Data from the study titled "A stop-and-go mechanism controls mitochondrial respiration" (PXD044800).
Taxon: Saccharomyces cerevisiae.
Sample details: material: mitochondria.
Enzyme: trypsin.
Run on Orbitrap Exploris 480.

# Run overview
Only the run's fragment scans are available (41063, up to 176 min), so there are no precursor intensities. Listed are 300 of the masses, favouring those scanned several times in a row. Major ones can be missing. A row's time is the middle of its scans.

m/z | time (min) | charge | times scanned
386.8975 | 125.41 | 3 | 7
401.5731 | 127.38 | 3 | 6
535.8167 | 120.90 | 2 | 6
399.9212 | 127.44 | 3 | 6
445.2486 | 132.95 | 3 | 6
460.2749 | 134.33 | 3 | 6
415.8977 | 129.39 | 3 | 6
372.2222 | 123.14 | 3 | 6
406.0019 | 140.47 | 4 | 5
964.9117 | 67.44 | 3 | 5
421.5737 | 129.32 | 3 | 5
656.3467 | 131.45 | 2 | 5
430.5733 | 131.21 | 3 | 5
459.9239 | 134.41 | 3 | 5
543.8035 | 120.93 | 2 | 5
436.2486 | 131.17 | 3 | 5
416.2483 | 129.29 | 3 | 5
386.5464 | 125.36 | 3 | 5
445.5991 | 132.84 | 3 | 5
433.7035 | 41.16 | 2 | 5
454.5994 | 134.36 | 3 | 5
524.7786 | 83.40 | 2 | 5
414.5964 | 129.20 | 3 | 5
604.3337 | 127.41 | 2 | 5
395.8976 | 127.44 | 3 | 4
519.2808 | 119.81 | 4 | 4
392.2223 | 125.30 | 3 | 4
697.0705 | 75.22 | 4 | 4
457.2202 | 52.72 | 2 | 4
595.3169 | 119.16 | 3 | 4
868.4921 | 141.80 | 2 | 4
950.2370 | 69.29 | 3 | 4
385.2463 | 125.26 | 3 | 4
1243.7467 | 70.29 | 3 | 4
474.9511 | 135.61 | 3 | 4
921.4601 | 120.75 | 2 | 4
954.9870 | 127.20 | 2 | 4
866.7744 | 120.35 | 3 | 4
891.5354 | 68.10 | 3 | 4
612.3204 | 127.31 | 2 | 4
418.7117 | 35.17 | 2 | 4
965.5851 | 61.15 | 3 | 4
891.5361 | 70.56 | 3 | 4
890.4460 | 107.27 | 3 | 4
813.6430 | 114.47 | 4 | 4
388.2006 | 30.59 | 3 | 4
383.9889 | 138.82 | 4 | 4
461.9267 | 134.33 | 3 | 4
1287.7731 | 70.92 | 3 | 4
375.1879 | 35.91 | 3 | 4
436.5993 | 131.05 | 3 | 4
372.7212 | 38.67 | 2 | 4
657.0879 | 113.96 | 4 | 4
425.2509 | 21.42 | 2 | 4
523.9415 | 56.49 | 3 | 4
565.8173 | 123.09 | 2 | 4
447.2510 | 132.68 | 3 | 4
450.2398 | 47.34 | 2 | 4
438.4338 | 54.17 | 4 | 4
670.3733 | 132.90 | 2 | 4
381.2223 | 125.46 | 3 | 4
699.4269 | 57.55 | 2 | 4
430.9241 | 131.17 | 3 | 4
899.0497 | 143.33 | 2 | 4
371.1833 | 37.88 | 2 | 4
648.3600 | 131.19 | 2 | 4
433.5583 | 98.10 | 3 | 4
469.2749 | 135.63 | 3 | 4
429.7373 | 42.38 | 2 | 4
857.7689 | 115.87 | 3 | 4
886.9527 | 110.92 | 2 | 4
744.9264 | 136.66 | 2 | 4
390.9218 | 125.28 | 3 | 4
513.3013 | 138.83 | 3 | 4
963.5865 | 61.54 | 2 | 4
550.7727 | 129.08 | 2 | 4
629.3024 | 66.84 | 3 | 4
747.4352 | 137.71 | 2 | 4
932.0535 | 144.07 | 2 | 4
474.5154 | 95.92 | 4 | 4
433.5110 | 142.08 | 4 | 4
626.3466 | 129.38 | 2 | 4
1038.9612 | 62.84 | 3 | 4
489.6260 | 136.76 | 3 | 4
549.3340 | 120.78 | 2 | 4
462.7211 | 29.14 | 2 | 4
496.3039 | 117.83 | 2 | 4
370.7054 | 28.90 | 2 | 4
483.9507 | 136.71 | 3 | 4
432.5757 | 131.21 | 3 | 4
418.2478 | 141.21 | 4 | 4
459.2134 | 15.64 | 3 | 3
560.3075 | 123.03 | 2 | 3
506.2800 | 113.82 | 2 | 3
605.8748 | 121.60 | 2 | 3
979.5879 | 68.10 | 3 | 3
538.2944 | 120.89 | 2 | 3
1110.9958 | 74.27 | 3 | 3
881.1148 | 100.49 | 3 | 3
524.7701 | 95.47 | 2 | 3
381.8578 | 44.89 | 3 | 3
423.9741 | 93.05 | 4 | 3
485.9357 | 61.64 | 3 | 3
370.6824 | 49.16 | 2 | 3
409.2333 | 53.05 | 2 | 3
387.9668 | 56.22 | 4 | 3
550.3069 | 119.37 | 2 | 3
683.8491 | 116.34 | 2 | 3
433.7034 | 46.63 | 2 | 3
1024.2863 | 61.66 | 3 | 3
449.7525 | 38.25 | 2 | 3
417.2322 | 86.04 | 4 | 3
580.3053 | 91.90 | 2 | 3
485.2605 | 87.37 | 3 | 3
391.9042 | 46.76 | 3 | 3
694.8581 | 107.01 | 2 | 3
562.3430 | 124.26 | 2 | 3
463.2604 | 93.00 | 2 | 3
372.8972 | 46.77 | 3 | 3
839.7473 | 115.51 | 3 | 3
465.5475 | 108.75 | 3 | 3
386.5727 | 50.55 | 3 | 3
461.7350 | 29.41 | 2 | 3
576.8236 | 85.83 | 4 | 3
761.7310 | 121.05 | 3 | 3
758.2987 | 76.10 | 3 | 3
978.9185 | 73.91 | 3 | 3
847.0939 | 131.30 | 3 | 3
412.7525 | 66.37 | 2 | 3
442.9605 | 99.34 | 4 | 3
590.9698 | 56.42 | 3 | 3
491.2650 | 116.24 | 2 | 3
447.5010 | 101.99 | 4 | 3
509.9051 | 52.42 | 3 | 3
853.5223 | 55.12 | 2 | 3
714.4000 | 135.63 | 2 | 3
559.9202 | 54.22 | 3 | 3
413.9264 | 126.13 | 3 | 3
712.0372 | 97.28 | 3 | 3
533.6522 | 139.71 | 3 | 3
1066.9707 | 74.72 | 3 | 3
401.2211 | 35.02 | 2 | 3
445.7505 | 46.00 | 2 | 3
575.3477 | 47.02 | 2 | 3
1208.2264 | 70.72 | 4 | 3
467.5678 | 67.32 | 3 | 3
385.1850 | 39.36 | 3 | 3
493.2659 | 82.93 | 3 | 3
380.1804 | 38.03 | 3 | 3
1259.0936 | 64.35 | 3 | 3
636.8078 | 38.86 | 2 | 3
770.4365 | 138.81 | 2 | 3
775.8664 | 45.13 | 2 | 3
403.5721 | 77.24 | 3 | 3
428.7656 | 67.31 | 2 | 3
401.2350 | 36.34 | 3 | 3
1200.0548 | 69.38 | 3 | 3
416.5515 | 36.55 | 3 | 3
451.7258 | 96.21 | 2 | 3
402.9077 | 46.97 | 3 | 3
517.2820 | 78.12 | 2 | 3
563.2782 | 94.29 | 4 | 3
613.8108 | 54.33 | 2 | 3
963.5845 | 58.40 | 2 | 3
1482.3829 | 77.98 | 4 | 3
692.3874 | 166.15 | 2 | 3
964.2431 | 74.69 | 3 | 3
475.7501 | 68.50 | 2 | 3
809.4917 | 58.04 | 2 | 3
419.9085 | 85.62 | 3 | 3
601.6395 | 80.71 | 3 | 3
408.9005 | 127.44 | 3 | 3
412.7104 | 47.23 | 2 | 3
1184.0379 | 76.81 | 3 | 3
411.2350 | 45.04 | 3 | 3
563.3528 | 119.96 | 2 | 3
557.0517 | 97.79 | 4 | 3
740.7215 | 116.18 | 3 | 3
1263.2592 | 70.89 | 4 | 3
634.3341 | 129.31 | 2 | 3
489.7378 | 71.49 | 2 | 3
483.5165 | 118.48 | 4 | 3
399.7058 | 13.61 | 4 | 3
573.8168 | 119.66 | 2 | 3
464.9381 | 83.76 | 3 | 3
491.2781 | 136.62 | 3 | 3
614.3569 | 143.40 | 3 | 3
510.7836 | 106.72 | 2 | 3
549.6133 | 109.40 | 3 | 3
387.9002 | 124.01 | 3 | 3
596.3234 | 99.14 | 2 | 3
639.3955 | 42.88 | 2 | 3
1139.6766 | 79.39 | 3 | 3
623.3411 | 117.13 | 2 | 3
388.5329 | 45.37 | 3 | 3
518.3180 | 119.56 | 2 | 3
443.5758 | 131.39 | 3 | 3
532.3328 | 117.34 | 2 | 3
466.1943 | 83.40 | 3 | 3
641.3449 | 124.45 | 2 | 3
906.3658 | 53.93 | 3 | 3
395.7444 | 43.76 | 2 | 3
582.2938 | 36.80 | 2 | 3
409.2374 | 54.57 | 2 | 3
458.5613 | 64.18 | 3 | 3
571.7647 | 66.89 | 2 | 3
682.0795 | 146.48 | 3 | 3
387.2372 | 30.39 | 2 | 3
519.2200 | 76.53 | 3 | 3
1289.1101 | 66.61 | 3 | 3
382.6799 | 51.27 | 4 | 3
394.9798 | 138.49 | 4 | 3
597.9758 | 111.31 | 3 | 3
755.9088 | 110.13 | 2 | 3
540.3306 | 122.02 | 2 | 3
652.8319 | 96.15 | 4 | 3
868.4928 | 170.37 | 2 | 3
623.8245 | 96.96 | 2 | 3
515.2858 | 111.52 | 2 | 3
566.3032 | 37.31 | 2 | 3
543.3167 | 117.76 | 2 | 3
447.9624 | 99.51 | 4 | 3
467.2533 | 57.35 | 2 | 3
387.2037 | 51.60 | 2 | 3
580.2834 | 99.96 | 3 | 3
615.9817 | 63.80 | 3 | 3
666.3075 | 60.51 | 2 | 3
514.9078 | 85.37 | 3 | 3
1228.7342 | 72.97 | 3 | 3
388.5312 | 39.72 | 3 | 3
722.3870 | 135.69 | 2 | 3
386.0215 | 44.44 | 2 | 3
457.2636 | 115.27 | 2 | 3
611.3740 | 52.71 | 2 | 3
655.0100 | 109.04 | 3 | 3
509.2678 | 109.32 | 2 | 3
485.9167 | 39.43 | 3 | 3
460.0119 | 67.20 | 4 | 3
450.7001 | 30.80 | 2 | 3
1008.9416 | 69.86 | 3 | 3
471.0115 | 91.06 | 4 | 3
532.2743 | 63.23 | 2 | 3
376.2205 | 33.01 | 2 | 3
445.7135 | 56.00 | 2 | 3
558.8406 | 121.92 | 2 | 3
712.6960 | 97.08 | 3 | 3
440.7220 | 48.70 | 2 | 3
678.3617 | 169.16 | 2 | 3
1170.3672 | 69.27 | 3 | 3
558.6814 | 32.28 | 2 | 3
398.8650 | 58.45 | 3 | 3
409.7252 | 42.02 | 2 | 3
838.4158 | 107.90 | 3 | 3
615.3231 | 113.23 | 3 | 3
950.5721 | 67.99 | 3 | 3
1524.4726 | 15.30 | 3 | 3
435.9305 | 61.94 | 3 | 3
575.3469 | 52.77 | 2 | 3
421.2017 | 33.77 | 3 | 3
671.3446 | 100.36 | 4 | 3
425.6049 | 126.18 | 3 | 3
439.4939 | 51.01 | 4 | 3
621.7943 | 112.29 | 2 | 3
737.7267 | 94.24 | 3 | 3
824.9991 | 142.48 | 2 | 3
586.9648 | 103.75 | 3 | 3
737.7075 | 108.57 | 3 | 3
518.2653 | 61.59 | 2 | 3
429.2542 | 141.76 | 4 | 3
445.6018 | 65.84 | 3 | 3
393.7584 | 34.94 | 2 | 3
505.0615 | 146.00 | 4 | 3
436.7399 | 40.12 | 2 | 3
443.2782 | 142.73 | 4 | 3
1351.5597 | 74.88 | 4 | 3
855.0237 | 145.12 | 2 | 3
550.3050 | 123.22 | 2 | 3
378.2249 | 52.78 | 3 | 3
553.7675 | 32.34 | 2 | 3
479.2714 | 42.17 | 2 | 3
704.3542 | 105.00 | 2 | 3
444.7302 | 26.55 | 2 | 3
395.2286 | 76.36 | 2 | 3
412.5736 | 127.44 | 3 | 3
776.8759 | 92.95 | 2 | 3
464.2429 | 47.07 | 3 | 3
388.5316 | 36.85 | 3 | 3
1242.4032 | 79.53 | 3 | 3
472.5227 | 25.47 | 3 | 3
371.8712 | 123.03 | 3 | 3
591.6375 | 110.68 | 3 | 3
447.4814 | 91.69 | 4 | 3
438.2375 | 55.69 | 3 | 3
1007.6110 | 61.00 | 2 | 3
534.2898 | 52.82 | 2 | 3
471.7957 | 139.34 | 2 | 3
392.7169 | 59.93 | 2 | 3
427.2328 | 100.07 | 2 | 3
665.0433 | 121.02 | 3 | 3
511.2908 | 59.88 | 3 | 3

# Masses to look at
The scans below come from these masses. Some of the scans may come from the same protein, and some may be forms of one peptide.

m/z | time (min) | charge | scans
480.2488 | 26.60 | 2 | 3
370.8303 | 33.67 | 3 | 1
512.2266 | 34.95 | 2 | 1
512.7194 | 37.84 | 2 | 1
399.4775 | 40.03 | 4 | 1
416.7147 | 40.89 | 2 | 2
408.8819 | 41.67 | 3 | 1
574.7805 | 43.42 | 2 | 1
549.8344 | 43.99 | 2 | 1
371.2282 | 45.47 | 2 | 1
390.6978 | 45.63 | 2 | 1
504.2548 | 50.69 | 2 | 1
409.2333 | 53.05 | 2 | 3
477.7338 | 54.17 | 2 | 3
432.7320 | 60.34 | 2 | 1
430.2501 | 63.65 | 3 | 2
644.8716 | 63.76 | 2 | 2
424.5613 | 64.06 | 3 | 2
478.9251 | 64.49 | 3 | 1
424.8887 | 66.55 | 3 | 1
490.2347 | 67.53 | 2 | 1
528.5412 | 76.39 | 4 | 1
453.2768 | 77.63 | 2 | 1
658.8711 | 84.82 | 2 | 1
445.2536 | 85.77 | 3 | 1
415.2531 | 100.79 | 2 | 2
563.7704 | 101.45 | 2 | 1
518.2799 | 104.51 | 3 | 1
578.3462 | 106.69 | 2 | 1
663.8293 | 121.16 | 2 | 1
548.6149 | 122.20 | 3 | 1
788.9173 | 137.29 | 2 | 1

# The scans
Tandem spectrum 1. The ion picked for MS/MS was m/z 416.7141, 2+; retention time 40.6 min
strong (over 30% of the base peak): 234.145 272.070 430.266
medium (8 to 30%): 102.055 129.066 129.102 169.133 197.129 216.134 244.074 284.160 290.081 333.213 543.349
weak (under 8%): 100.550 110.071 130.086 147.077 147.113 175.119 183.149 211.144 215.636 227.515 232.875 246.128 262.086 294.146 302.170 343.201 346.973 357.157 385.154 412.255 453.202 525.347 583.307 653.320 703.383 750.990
Assignment: EC[+57.0215]IPVSK (prob. 99%)
From: Alpha-ketoglutarate dehydrogenase subunit 4, mitochondrial (YMR31, P19955)
Fragment matches: 430.266 [y4], 234.145 [y2], 272.070 [b2-H2O], 543.349 [y5], 169.133 [int(PV-CO)], 102.055 [a1], 129.102 [y1-H2O], 290.081 [b2], 333.213 [y3], 197.129 [int(PV)], 216.134 [y2-H2O], 284.160 [int(PVS)], 147.113 [y1], 412.255 [y4-H2O], 130.086 [y1-NH3], 215.636 [y4^2+], 262.086 [a2], 385.154 [b3-H2O], 183.149 [int(IP-CO)], 703.383 [y6], 211.144 [int(IP)]

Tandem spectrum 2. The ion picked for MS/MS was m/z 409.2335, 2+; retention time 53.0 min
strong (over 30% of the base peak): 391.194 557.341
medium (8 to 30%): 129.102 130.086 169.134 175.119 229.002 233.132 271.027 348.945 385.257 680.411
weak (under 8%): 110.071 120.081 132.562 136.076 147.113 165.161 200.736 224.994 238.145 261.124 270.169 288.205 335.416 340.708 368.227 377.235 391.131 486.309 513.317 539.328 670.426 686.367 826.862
Assignment: M[+15.9949]IATPIR (prob. 99%)
From: Alpha-ketoglutarate dehydrogenase subunit 4, mitochondrial (YMR31, P19955)
Fragment matches: 557.341 [y5], 233.132 [a2], 175.119 [y1], 385.257 [y3], 670.426 [y6], 368.227 [y3-NH3], 486.309 [y4], 261.124 [b2], 539.328 [y5-H2O], 288.205 [y2], 377.235 [p-CH4SO^2+], 270.169 [y5-H2O^2+]

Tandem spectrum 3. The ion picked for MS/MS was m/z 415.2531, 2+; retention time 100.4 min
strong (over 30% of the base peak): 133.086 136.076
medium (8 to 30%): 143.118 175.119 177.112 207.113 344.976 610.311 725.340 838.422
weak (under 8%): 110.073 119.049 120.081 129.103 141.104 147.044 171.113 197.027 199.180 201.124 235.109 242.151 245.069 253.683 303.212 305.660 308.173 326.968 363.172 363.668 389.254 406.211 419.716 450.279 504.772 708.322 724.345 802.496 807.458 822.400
Assignment: no confident match

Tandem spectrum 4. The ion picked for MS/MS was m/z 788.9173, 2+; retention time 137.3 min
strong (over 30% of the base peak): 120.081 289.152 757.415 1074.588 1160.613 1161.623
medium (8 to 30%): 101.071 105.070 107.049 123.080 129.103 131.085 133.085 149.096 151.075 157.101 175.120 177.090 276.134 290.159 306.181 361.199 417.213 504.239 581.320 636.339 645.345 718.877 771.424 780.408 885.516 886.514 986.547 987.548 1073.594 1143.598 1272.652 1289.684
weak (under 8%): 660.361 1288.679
Assignment: [+27.9949]-IFQSSTKPLWWR (prob. 90%)
From: Cytochrome c oxidase subunit 7, mitochondrial (COX7, P10174)
Fragment matches: 120.081 [imm. F], 757.415 [y5], 1160.613 [y9], 289.152 [b2], 780.408 [p-NH3^2+], 1073.594 [y8], 987.548 [y7 M+1], 175.120 [y1], 101.071 [imm. Q], 986.547 [y7], 276.134 [int(FQ)], 636.339 [y10-NH3^2+], 885.516 [y6], 361.199 [y2], 417.213 [b3], 504.239 [b4], 1143.598 [y9-NH3], 1288.679 [y10], 660.361 [y4]

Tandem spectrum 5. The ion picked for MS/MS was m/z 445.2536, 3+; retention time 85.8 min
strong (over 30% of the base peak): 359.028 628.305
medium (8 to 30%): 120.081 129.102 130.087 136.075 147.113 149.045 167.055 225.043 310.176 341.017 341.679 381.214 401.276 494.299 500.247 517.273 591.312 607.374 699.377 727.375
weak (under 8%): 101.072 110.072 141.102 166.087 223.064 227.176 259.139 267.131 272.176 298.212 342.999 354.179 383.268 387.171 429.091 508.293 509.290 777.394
Assignment: LRDDQVLLAYK (prob. 99%)
From: Cytochrome B pre-mRNA-processing protein 1 (CBP1, P07252)
Fragment matches: 628.305 [b5], 500.247 [b4], 129.102 [y1-H2O], 147.113 [y1], 310.176 [y2], 494.299 [y4], 136.075 [imm. Y], 699.377 [a6], 381.214 [y3], 607.374 [y5], 727.375 [b6], 130.087 [y1-NH3], 298.212 [int(LLA)], 101.072 [imm. Q]

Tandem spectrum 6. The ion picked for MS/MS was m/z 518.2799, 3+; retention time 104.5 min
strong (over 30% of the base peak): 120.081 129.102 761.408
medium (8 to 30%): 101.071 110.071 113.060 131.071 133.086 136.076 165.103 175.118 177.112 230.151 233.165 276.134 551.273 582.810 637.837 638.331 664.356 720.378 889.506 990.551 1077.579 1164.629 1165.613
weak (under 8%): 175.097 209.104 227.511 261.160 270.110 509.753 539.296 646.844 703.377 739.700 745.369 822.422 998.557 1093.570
Assignment: IFQSSTKPLW[+3.9949]WR (prob. 45%) / IFQSSTKPLWW[+3.9949]R (prob. 45%)
From: Cytochrome c oxidase subunit 7, mitochondrial (COX7, P10174)
Fragment matches (first sequence): 761.408 [y5], 120.081 [imm. F], 233.165 [a2], 638.331 [y10-NH3^2+], 582.810 [y9^2+], 1164.629 [y9], 637.837 [y10-H2O^2+], 720.378 [y11^2+], 230.151 [int(TK)], 551.273 [y3], 1077.579 [y8], 101.071 [imm. Q], 175.118 [y1], 276.134 [int(FQ)], 889.506 [y6], 664.356 [y4], 990.551 [y7], 261.160 [b2], 539.296 [y8^2+], 646.844 [y10^2+]

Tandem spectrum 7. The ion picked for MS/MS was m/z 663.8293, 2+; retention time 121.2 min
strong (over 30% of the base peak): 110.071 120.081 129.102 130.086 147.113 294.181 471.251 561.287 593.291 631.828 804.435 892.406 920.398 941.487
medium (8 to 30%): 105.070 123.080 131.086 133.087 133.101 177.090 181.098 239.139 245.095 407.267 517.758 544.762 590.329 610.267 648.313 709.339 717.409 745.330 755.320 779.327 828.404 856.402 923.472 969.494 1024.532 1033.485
Assignment: [+27.9949]-IPM[+15.9949]HSYFIFK (prob. 90%)
From: Intron-encoded RNA maturase bI4 (BI4, P03879) (or a close relative)
Fragment matches: 120.081 [imm. F], 294.181 [y2], 941.487 [y7], 147.113 [y1], 593.291 [y9^2+], 129.102 [y1-H2O], 110.071 [imm. H], 804.435 [y6], 920.398 [b7], 130.086 [y1-NH3], 471.251 [y7^2+], 892.406 [a7], 239.139 [b2], 856.402 [b7-CH4SO], 610.267 [b5], 755.320 [b6-H2O], 407.267 [y3], 1024.532 [y8-CH4SO], 245.095 [int(PM[+15.9949])], 544.762 [y8^2+], 1033.485 [b8], 923.472 [y7-H2O], 717.409 [y5]

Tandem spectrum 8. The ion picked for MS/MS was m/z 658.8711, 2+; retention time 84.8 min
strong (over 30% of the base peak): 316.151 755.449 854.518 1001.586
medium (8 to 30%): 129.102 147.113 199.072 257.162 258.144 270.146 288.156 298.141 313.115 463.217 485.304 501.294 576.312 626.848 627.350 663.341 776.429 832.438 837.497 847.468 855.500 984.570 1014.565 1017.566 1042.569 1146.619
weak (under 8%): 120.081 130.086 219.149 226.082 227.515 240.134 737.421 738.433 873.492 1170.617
Assignment: [+27.9949]-TSVFVNRPLQK (prob. 90%)
From: Alpha-ketoglutarate dehydrogenase subunit 4, mitochondrial (YMR31, P19955)
Fragment matches: 1001.586 [y8], 854.518 [y7], 755.449 [y6], 316.151 [b3], 129.102 [y1-H2O], 288.156 [a3], 1042.569 [b9], 298.141 [b3-H2O], 463.217 [b4], 984.570 [y8-NH3], 832.438 [b7], 1014.565 [a9], 199.072 [b2-H2O], 257.162 [y2-H2O], 485.304 [y4], 501.294 [y8^2+], 258.144 [y2-NH3], 147.113 [y1], 837.497 [y7-NH3], 130.086 [y1-NH3], 1170.617 [b10], 120.081 [imm. F], 738.433 [y6-NH3]

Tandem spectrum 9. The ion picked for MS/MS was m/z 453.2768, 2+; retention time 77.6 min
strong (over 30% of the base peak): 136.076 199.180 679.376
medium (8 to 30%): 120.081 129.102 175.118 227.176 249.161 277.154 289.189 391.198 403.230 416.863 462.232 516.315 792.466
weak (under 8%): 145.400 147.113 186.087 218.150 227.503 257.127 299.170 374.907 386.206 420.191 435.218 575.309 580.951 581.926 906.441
Assignment: LLYINAAK (prob. 99%)
From: Cytochrome B pre-mRNA-processing protein 1 (CBP1, P07252)
Fragment matches: 679.376 [y6], 199.180 [a2], 136.076 [imm. Y], 403.230 [y4], 792.466 [y7], 516.315 [y5], 391.198 [int(YIN)], 129.102 [y1-H2O], 249.161 [int(LY-CO)], 227.176 [b2], 462.232 [int(YINA)], 289.189 [y3], 277.154 [int(LY)], 147.113 [y1], 218.150 [y2], 257.127 [int(NAA)], 186.087 [int(NA)], 299.170 [int(INA)], 386.206 [y4-NH3]

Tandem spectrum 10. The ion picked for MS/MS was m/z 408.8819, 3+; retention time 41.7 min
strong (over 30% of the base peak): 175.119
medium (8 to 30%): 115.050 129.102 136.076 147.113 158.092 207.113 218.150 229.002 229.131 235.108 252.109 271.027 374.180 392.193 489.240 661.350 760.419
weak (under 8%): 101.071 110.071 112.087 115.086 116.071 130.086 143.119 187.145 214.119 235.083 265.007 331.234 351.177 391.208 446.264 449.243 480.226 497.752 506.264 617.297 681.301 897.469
Assignment: GGVNHVSQDLAK (prob. 99%)
From: Protein FMP32, mitochondrial (FMP32, P43557)
Fragment matches: 129.102 [y1-H2O], 661.350 [y6], 147.113 [y1], 760.419 [y7], 115.050 [b2], 218.150 [y2], 506.264 [y9^2+], 110.071 [imm. H], 449.243 [y8^2+], 497.752 [y9-NH3^2+], 130.086 [y1-NH3], 351.177 [int(VNH)], 331.234 [y3], 446.264 [y4], 101.071 [imm. Q], 214.119 [b3], 897.469 [y8]

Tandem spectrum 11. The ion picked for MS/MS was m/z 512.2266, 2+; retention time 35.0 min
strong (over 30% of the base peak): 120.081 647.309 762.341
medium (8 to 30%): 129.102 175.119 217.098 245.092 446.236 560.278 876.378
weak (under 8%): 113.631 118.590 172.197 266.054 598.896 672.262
Assignment: FNDSNGVDR (prob. 99%)
From: Cytochrome B pre-mRNA-processing protein 1 (CBP1, P07252)
Fragment matches: 120.081 [imm. F], 762.341 [y7], 647.309 [y6], 876.378 [y8], 560.278 [y5], 175.119 [y1], 446.236 [y4], 245.092 [b2-NH3]

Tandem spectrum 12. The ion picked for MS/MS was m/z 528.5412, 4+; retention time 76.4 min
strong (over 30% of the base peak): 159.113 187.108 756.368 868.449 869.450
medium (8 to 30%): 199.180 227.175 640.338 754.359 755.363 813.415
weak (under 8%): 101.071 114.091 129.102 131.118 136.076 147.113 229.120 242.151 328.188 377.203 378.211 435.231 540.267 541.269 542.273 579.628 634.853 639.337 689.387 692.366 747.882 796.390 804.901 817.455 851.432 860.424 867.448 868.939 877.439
Assignment: none found

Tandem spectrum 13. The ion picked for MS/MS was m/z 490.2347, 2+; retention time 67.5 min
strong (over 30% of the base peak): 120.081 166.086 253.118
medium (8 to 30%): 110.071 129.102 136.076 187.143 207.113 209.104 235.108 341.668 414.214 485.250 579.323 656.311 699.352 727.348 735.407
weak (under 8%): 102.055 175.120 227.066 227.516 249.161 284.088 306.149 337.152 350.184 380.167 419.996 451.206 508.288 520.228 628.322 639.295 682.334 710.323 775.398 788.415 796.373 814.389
Assignment: YLHANGASF (prob. 99%)
From: Intron-encoded RNA maturase bI4 (BI4, P03879) (or a close relative)
Fragment matches: 166.086 [y1], 120.081 [imm. F], 253.118 [y2], 414.214 [b3], 110.071 [imm. H], 656.311 [b6], 727.348 [b7], 136.076 [imm. Y], 699.352 [a7], 235.108 [y2-H2O], 485.250 [b4], 209.104 [int(HA)], 796.373 [b8-H2O], 814.389 [b8], 380.167 [int(HANG)], 710.323 [b7-NH3], 249.161 [a2], 639.295 [b6-NH3], 628.322 [a6]

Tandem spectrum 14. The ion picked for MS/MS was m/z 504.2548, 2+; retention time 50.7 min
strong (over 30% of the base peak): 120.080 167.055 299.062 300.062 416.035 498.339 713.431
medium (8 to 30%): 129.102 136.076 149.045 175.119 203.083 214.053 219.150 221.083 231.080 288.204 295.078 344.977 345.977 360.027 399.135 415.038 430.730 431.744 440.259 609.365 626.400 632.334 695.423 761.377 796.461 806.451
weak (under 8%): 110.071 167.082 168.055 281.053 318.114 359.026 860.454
Assignment: M[+15.9949]M[+15.9949]SQPLLR (prob. 99%)
From: Small ribosomal subunit protein mS26 (PET123, P17558)
Fragment matches: 498.339 [y4], 713.431 [y6], 626.400 [y5], 175.119 [y1], 231.080 [b2-CH4SO], 288.204 [y2], 295.078 [b2], 695.423 [y6-H2O], 430.730 [y7^2+], 609.365 [y5-NH3], 860.454 [y7], 318.114 [b3-CH4SO]

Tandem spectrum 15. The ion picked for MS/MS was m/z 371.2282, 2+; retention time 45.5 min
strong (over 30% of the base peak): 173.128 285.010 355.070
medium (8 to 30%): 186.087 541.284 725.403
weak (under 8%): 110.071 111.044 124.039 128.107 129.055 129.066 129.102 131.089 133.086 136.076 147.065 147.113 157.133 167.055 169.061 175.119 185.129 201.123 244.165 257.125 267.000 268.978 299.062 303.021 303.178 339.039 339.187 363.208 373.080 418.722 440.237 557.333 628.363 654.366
Assignment: LAEIAPK (prob. 90%)
From: Citrate synthase 3, mitochondrial (CIT3, P43635)
Fragment matches: 244.165 [y2], 157.133 [a2], 628.363 [y6], 129.102 [y1-H2O], 557.333 [y5], 147.113 [y1], 185.129 [b2]
Probable co-eluting peptide: SIGQAITHQR [z=3] - 175.119 [y1], 201.123 [b2], 303.178 [y2], 440.237 [y3], 541.284 [y4], 654.366 [y5], 725.403 [y6]

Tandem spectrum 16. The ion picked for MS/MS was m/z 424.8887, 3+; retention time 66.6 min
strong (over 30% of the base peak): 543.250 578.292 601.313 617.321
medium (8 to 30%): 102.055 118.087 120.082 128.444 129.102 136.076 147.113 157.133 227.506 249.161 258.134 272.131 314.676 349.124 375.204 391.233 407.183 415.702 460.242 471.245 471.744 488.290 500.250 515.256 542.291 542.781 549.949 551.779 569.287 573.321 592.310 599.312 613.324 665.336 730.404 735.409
Assignment: AGREELERVN[+0.9840]V (prob. 90%)
From: Cytochrome b-c1 complex subunit 8, mitochondrial (QCR8, P08525)
Fragment matches: 578.292 [b10^2+], 601.313 [y10^2+], 543.250 [b5], 617.321 [y5], 118.087 [y1], 471.245 [b8^2+], 102.055 [imm. E], 592.310 [y10-H2O^2+], 500.250 [int(ERVN[+0.9840])], 272.131 [b5^2+], 730.404 [y6], 599.312 [y5-H2O], 515.256 [a5], 569.287 [b10-H2O^2+]

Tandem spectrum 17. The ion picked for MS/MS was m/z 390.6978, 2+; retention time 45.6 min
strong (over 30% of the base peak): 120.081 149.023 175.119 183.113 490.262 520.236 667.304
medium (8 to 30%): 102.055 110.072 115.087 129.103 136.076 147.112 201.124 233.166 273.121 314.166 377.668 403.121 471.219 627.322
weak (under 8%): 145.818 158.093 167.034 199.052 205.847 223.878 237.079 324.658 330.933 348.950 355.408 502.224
Assignment: IFSGDNK (prob. 80%)
From: CCR4-NOT transcriptional complex subunit CAF120 (CAF120, P53836), if the peptide is right
Fragment matches: 667.304 [y6], 520.236 [b5], 120.081 [imm. F], 233.166 [a2], 129.103 [y1-H2O], 147.112 [y1], 502.224 [b5-H2O]

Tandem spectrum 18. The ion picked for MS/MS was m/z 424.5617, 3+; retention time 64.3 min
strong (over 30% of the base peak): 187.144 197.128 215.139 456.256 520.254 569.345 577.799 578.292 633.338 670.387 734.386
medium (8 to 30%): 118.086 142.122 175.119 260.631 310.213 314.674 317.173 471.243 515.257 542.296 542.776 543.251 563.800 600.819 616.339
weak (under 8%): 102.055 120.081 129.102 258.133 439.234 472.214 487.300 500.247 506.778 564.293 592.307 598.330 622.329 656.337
Against scan 16, this peptide measures about 0.98 Da lighter. Shared peaks include scan 16's b5, b8^2+ and y1. Shifted by that mass, divided by the ion's charge: scan 16's b10^2+ to 577.799, y5 to 616.339, y10^2+ to 600.819.
Assignment: AGREELERVNV (prob. 99%)
From: Cytochrome b-c1 complex subunit 8, mitochondrial (QCR8, P08525)
Fragment matches: 577.799 [b10^2+], 563.800 [y9-NH3^2+], 471.243 [b8^2+], 543.251 [b5], 616.339 [y5], 600.819 [y10^2+], 118.086 [y1], 515.257 [a5], 487.300 [y4], 592.307 [y10-NH3^2+], 102.055 [imm. E], 598.330 [y5-H2O], 472.214 [int(GREE)], 656.337 [b6]

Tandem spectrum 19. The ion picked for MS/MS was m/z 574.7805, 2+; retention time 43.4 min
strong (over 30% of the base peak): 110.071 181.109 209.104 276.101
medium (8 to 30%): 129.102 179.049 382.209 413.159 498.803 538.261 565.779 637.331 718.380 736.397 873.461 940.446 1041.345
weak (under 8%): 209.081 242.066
Assignment: HATEVVVHPC[+57.0215] (prob. 99%)
From: Alpha-ketoglutarate dehydrogenase subunit 4, mitochondrial (YMR31, P19955)
Fragment matches: 276.101 [y2], 110.071 [imm. H], 209.104 [b2], 181.109 [a2], 736.397 [b7], 637.331 [b6], 413.159 [y3], 179.049 [y1], 940.446 [y8], 718.380 [b7-H2O], 565.779 [p-H2O^2+], 538.261 [b5], 873.461 [b8]

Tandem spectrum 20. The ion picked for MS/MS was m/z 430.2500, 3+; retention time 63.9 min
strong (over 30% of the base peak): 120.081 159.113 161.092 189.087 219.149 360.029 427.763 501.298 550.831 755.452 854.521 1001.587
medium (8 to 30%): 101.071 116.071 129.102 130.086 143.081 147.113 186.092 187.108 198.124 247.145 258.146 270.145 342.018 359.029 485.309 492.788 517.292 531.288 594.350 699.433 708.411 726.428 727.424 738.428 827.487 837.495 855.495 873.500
Against scan 8, the neutral mass is about 28.00 Da lighter. Shared peaks include that scan's y1, y4, y6, y7, y8 and y8^2+.
Assignment: TSVFVNRPLQK (prob. 99%)
From: Alpha-ketoglutarate dehydrogenase subunit 4, mitochondrial (YMR31, P19955)
Fragment matches: 501.298 [y8^2+], 120.081 [imm. F], 854.521 [y7], 161.092 [a2], 755.452 [y6], 1001.587 [y8], 219.149 [int(VF-CO)], 159.113 [int(SV-CO)], 189.087 [b2], 427.763 [y7^2+], 550.831 [y9^2+], 247.145 [int(VF)], 129.102 [y1-H2O], 147.113 [y1], 738.428 [y6-NH3], 187.108 [int(SV)], 130.086 [y1-NH3], 594.350 [y10^2+], 258.146 [y2-NH3], 492.788 [y8-NH3^2+], 517.292 [int(FVNR)], 485.309 [y4], 270.145 [b3-H2O], 837.495 [y7-NH3], 101.071 [imm. Q]

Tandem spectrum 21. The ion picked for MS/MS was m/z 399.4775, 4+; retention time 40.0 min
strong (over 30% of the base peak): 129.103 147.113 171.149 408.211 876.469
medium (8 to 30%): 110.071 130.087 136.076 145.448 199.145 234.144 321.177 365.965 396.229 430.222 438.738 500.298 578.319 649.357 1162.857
Assignment: VVPIKHSANAGLSSSK (prob. 90%)
From: Alpha-ketoglutarate dehydrogenase subunit 4, mitochondrial (YMR31, P19955)
Fragment matches: 171.149 [a2], 129.103 [y1-H2O], 408.211 [y4], 147.113 [y1], 234.144 [y2], 199.145 [b2], 130.087 [y1-NH3], 649.357 [y7], 110.071 [imm. H], 321.177 [y3], 578.319 [y6], 500.298 [b10-H2O^2+]

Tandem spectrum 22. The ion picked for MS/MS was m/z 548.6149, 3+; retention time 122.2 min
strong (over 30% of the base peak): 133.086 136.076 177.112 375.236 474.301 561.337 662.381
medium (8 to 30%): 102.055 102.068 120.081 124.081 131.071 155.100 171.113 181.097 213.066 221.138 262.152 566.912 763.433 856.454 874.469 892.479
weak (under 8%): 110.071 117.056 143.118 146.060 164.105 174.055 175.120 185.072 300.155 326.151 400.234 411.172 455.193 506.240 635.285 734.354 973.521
Assignment: TTKFFNWDDIISR with an M+1 precursor (prob. 40%)
From: Inheritance of peroxisomes protein 2 (INP2, Q03824), if the peptide is right
Fragment matches: 375.236 [y3], 262.152 [y2], 120.081 [imm. F], 175.120 [y1]

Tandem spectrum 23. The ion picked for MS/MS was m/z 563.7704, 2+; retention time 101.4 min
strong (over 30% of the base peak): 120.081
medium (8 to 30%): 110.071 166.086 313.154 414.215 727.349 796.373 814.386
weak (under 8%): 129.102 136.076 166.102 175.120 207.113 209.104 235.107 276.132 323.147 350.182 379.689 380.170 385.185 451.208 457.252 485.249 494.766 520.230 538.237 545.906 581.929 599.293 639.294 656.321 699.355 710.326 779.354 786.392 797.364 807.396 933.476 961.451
Compared with scan 13, this peptide measures about 147.07 Da heavier. Recurring here: that scan's b3, b4, b6, b7, b8 and y1.
Assignment: YLHANGASFF (prob. 99%)
From: Intron-encoded RNA maturase bI4 (BI4, P03879) (or a close relative)
Fragment matches: 120.081 [imm. F], 166.086 [y1], 796.373 [b8-H2O], 814.386 [b8], 414.215 [b3], 727.349 [b7], 110.071 [imm. H], 313.154 [y2], 207.113 [int(SF-CO)], 485.249 [b4], 136.076 [imm. Y], 656.321 [b6], 639.294 [b6-NH3], 797.364 [b8-NH3], 786.392 [a8], 209.104 [int(HA)], 699.355 [a7], 710.326 [b7-NH3], 235.107 [int(SF)], 599.293 [b5], 323.147 [int(HAN)], 457.252 [a4], 961.451 [b9], 380.170 [int(HANG)]

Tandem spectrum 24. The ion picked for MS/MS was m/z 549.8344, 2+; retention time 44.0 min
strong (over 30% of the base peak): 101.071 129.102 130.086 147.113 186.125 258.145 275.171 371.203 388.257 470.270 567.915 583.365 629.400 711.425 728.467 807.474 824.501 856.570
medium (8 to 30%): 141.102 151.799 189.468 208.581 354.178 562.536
Assignment: [+57.0215]-ANKVIQLQK (prob. 70%)
From: Cytochrome c oxidase subunit 7, mitochondrial (COX7, P10174), if the peptide is right
Fragment matches: 728.467 [y6], 101.071 [a1], 129.102 [y1-H2O], 629.400 [y5], 147.113 [y1], 130.086 [y1-NH3], 470.270 [b4], 388.257 [y3], 583.365 [b5], 275.171 [y2], 856.570 [y7], 258.145 [y2-NH3], 807.474 [b7-NH3], 371.203 [b3], 824.501 [b7], 711.425 [b6], 354.178 [b3-NH3]

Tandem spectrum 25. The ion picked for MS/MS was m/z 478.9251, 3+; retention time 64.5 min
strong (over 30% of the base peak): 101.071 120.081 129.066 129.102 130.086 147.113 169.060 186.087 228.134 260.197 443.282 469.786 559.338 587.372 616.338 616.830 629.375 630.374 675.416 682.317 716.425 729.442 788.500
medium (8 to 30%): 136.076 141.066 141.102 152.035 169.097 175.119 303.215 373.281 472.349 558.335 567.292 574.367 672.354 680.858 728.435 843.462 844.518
Assignment: GQQNYKEDVLIK (prob. 99%)
From: Mitochondrial metal transporter 1 (MMT1, Q03218)
Fragment matches: 147.113 [y1], 129.102 [y1-H2O], 130.086 [y1-NH3], 186.087 [b2], 169.060 [b2-NH3], 101.071 [imm. Q], 260.197 [y2], 716.425 [y6], 616.830 [y10-NH3^2+], 616.338 [y10-H2O^2+], 587.372 [y5], 136.076 [imm. Y], 844.518 [y7], 472.349 [y4], 373.281 [y3], 680.858 [y11-NH3^2+]

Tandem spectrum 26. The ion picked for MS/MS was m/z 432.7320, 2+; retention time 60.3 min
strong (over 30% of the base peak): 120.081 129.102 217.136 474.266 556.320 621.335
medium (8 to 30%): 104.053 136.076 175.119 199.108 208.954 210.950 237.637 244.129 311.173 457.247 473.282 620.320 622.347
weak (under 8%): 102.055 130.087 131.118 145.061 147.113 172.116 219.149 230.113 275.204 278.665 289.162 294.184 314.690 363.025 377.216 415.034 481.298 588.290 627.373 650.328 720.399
Assignment: SGVFPTTR (prob. 98%)
From: Small ribosomal subunit protein mS26 (PET123, P17558)
Fragment matches: 474.266 [y4], 621.335 [y5], 120.081 [imm. F], 244.129 [b3], 237.637 [y4^2+], 175.119 [y1], 199.108 [int(PT)], 311.173 [y5^2+], 377.216 [y3], 720.399 [y6], 145.061 [b2]

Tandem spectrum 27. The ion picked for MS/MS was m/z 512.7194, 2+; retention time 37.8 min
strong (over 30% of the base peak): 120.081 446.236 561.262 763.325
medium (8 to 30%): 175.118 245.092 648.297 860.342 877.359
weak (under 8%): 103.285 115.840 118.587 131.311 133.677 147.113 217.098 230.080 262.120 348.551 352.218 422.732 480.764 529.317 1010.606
Relative to scan 11, the neutral mass is about 0.99 Da heavier. The peaks in common include scan 11's y1 and y4. Shifted by that mass: scan 11's y5 to 561.262, y6 to 648.297, y7 to 763.325, y8 to 877.359.
Assignment: FNDSN[+0.9840]GVDR (prob. 99%)
From: Cytochrome B pre-mRNA-processing protein 1 (CBP1, P07252)
Fragment matches: 120.081 [imm. F], 763.325 [y7], 561.262 [y5], 446.236 [y4], 648.297 [y6], 877.359 [y8], 175.118 [y1], 860.342 [y8-NH3], 245.092 [b2-NH3], 262.120 [b2], 230.080 [int(ND)]

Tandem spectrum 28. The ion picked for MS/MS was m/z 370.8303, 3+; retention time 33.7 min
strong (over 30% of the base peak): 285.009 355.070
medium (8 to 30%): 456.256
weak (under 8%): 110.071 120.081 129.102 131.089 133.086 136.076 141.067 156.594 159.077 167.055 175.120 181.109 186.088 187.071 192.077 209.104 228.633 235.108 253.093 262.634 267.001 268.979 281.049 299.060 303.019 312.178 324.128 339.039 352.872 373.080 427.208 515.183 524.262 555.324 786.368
Assignment: AHDFDPDHR with an M+1 precursor (prob. 75%)
From: Cytochrome B pre-mRNA-processing protein 1 (CBP1, P07252), if the peptide is right
Fragment matches: 312.178 [y2], 110.071 [imm. H], 175.120 [y1], 262.634 [y4^2+], 524.262 [y4], 209.104 [b2], 427.208 [y3], 120.081 [imm. F], 156.594 [y2^2+], 324.128 [b3], 181.109 [a2], 786.368 [y6]

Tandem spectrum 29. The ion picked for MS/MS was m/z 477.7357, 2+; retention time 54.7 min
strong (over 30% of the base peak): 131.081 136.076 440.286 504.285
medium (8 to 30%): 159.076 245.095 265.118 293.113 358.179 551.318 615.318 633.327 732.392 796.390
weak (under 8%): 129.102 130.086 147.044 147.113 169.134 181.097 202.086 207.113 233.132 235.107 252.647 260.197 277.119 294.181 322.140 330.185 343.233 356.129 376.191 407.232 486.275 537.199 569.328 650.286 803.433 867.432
Assignment: SAYEPM[+15.9949]IK (prob. 99%)
From: Alpha-ketoglutarate dehydrogenase subunit 4, mitochondrial (YMR31, P19955)
Fragment matches: 504.285 [y4], 136.076 [imm. Y], 131.081 [a2], 440.286 [y4-CH4SO], 159.076 [b2], 796.390 [y6], 265.118 [int(YE-CO)], 732.392 [y6-CH4SO], 245.095 [int(PM[+15.9949])], 633.327 [y5], 615.318 [y5-H2O], 293.113 [int(YE)], 358.179 [int(PM[+15.9949]I)], 207.113 [int(AY-CO)], 260.197 [y2], 407.232 [y3], 569.328 [y5-CH4SO], 322.140 [b3], 235.107 [int(AY)], 147.113 [y1], 486.275 [y4-H2O], 129.102 [y1-H2O], 343.233 [y3-CH4SO], 537.199 [int(YEPM[+15.9949])], 803.433 [y7-CH4SO], 130.086 [y1-NH3], 867.432 [y7], 252.647 [y4^2+]

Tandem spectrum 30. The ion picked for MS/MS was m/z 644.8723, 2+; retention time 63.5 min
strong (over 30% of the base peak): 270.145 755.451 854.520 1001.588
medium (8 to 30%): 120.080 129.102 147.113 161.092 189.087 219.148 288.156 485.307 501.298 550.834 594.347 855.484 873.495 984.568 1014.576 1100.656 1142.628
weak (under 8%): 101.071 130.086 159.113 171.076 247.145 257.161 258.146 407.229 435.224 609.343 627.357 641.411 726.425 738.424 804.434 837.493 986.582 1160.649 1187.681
Same neutral mass as scan 20, in a different charge state and at about the same time. Recurring here: scan 20's y1, y4, y6, y7, y8, y8^2+, y9^2+ and y10^2+.
Assignment: TSVFVNRPLQK (prob. 99%)
From: Alpha-ketoglutarate dehydrogenase subunit 4, mitochondrial (YMR31, P19955)
Fragment matches: 1001.588 [y8], 854.520 [y7], 755.451 [y6], 270.145 [b3-H2O], 189.087 [b2], 550.834 [y9^2+], 1100.656 [y9], 501.298 [y8^2+], 288.156 [b3], 161.092 [a2], 1142.628 [b10], 984.568 [y8-NH3], 594.347 [y10^2+], 147.113 [y1], 1014.576 [b9], 485.307 [y4], 129.102 [y1-H2O], 219.148 [int(VF-CO)], 120.080 [imm. F], 171.076 [b2-H2O], 435.224 [b4], 738.424 [y6-NH3], 837.493 [y7-NH3], 641.411 [y5], 804.434 [b7], 258.146 [y2-NH3], 247.145 [int(VF)], 986.582 [a9], 257.161 [y2-H2O], 1187.681 [y10], 130.086 [y1-NH3], 407.229 [a4], 101.071 [imm. Q]

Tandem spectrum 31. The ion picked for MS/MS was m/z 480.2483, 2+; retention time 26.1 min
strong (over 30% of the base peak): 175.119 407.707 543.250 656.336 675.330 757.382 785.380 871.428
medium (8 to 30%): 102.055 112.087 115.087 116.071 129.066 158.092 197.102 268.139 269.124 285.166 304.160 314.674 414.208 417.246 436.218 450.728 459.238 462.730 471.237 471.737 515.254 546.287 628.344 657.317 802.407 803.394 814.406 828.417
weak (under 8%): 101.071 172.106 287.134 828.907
Compared with scan 18, this peptide measures about 312.18 Da lighter. Shared peaks include scan 18's b5 and b6. Shifted by that mass: scan 18's y4 to 175.119 (y1 here), y5 to 304.160 (y2 here).
Assignment: AGREELER (prob. 99%)
From: Cytochrome b-c1 complex subunit 8, mitochondrial (QCR8, P08525)
Fragment matches: 175.119 [y1], 785.380 [b7], 675.330 [y5], 543.250 [b5], 871.428 [y7-NH3], 656.336 [b6], 757.382 [a7], 407.707 [y6-NH3^2+], 471.737 [p-NH3^2+], 546.287 [y4], 417.246 [y3], 158.092 [y1-NH3], 112.087 [imm. R-NH3], 657.317 [y5-H2O], 285.166 [b3], 129.066 [b2], 268.139 [b3-NH3], 814.406 [y6-NH3], 515.254 [a5], 471.237 [p-H2O^2+], 628.344 [a6], 304.160 [y2], 102.055 [imm. E], 436.218 [y7-NH3^2+], 414.208 [b4], 101.071 [a2], 287.134 [y2-NH3]

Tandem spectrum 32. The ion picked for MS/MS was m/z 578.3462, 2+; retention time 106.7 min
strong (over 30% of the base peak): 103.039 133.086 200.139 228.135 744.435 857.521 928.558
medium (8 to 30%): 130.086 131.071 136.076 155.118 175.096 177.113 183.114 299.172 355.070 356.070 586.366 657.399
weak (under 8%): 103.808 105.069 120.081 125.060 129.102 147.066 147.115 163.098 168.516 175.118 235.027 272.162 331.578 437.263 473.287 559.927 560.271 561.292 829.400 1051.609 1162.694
Assignment: NIALSALQIGR (prob. 99%)
From: Cytochrome B pre-mRNA-processing protein 1 (CBP1, P07252)
Fragment matches: 928.558 [y9], 200.139 [a2], 744.435 [y7], 857.521 [y8], 228.135 [b2], 299.172 [b3], 657.399 [y6], 586.366 [y5], 272.162 [int(ALS)], 175.118 [y1], 473.287 [y4]

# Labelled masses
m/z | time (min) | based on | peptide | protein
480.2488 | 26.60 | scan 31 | AGREELER | QCR8
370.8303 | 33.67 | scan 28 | AHDFDPDHR with an M+1 precursor (uncertain) | CBP1, if the peptide is right
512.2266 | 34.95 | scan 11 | FNDSNGVDR | CBP1
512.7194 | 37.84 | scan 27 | FNDSN[+0.9840]GVDR | CBP1
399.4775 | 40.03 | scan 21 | VVPIKHSANAGLSSSK | YMR31
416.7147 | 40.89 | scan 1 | EC[+57.0215]IPVSK | YMR31
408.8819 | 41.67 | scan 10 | GGVNHVSQDLAK | FMP32
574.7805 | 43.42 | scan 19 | HATEVVVHPC[+57.0215] | YMR31
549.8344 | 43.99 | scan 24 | [+57.0215]-ANKVIQLQK (uncertain) | COX7, if the peptide is right
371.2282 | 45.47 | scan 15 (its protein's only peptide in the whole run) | LAEIAPK | CIT3 (rests on one peptide)
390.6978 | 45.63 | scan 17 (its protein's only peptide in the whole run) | IFSGDNK (uncertain) | CAF120, if the peptide is right (rests on one peptide)
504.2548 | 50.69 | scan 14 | M[+15.9949]M[+15.9949]SQPLLR | PET123
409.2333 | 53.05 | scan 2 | M[+15.9949]IATPIR | YMR31
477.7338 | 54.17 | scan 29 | SAYEPM[+15.9949]IK | YMR31
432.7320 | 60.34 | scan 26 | SGVFPTTR | PET123
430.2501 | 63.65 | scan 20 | TSVFVNRPLQK | YMR31
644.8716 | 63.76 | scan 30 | TSVFVNRPLQK | YMR31
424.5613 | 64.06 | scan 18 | AGREELERVNV | QCR8
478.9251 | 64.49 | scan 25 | GQQNYKEDVLIK | MMT1
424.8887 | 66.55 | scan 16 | AGREELERVN[+0.9840]V | QCR8
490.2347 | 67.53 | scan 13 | YLHANGASF | BI4 (or a close relative)
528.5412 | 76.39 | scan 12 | no label | -
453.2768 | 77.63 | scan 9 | LLYINAAK | CBP1
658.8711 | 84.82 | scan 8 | [+27.9949]-TSVFVNRPLQK | YMR31
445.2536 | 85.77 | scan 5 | LRDDQVLLAYK | CBP1
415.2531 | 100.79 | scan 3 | no label | -
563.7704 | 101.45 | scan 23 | YLHANGASFF | BI4 (or a close relative)
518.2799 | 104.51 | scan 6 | IFQSSTKPLW[+3.9949]WR (site uncertain) | COX7
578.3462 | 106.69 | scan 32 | NIALSALQIGR | CBP1
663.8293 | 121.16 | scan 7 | [+27.9949]-IPM[+15.9949]HSYFIFK | BI4 (or a close relative)
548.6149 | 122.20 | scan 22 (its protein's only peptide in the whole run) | TTKFFNWDDIISR with an M+1 precursor (only a guess) | INP2, if the peptide is right (rests on one peptide)
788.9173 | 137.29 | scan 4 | [+27.9949]-IFQSSTKPLWWR | COX7

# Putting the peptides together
- Scans 1, 2, 8, 19, 20, 21, 29 and 30: 6 peptides of Alpha-ketoglutarate dehydrogenase subunit 4, mitochondrial (YMR31, P19955). These scans cover residues 1-7, 11-18, 29-38, 49-55 and 65-91 of its 123 residues.
- Scans 5, 9, 11, 27 and 32: 4 peptides of Cytochrome B pre-mRNA-processing protein 1 (CBP1, P07252). These scans cover residues 266-276, 400-408, 539-546 and 583-593 of its 654 residues. Scan 28 may belong here too.
- Scans 7, 13 and 23: 3 peptides of Intron-encoded RNA maturase bI4 (BI4, P03879). These scans cover residues 80-89 and 219-228 of its 638 residues. Each could also come from a close relative.
- Scans 14 and 26: 2 peptides of Small ribosomal subunit protein mS26 (PET123, P17558). These scans cover residues 12-19 and 159-166 of its 318 residues.
- Scans 16, 18 and 31: 2 peptides of Cytochrome b-c1 complex subunit 8, mitochondrial (QCR8, P08525). These scans cover residues 84-94 of its 94 residues.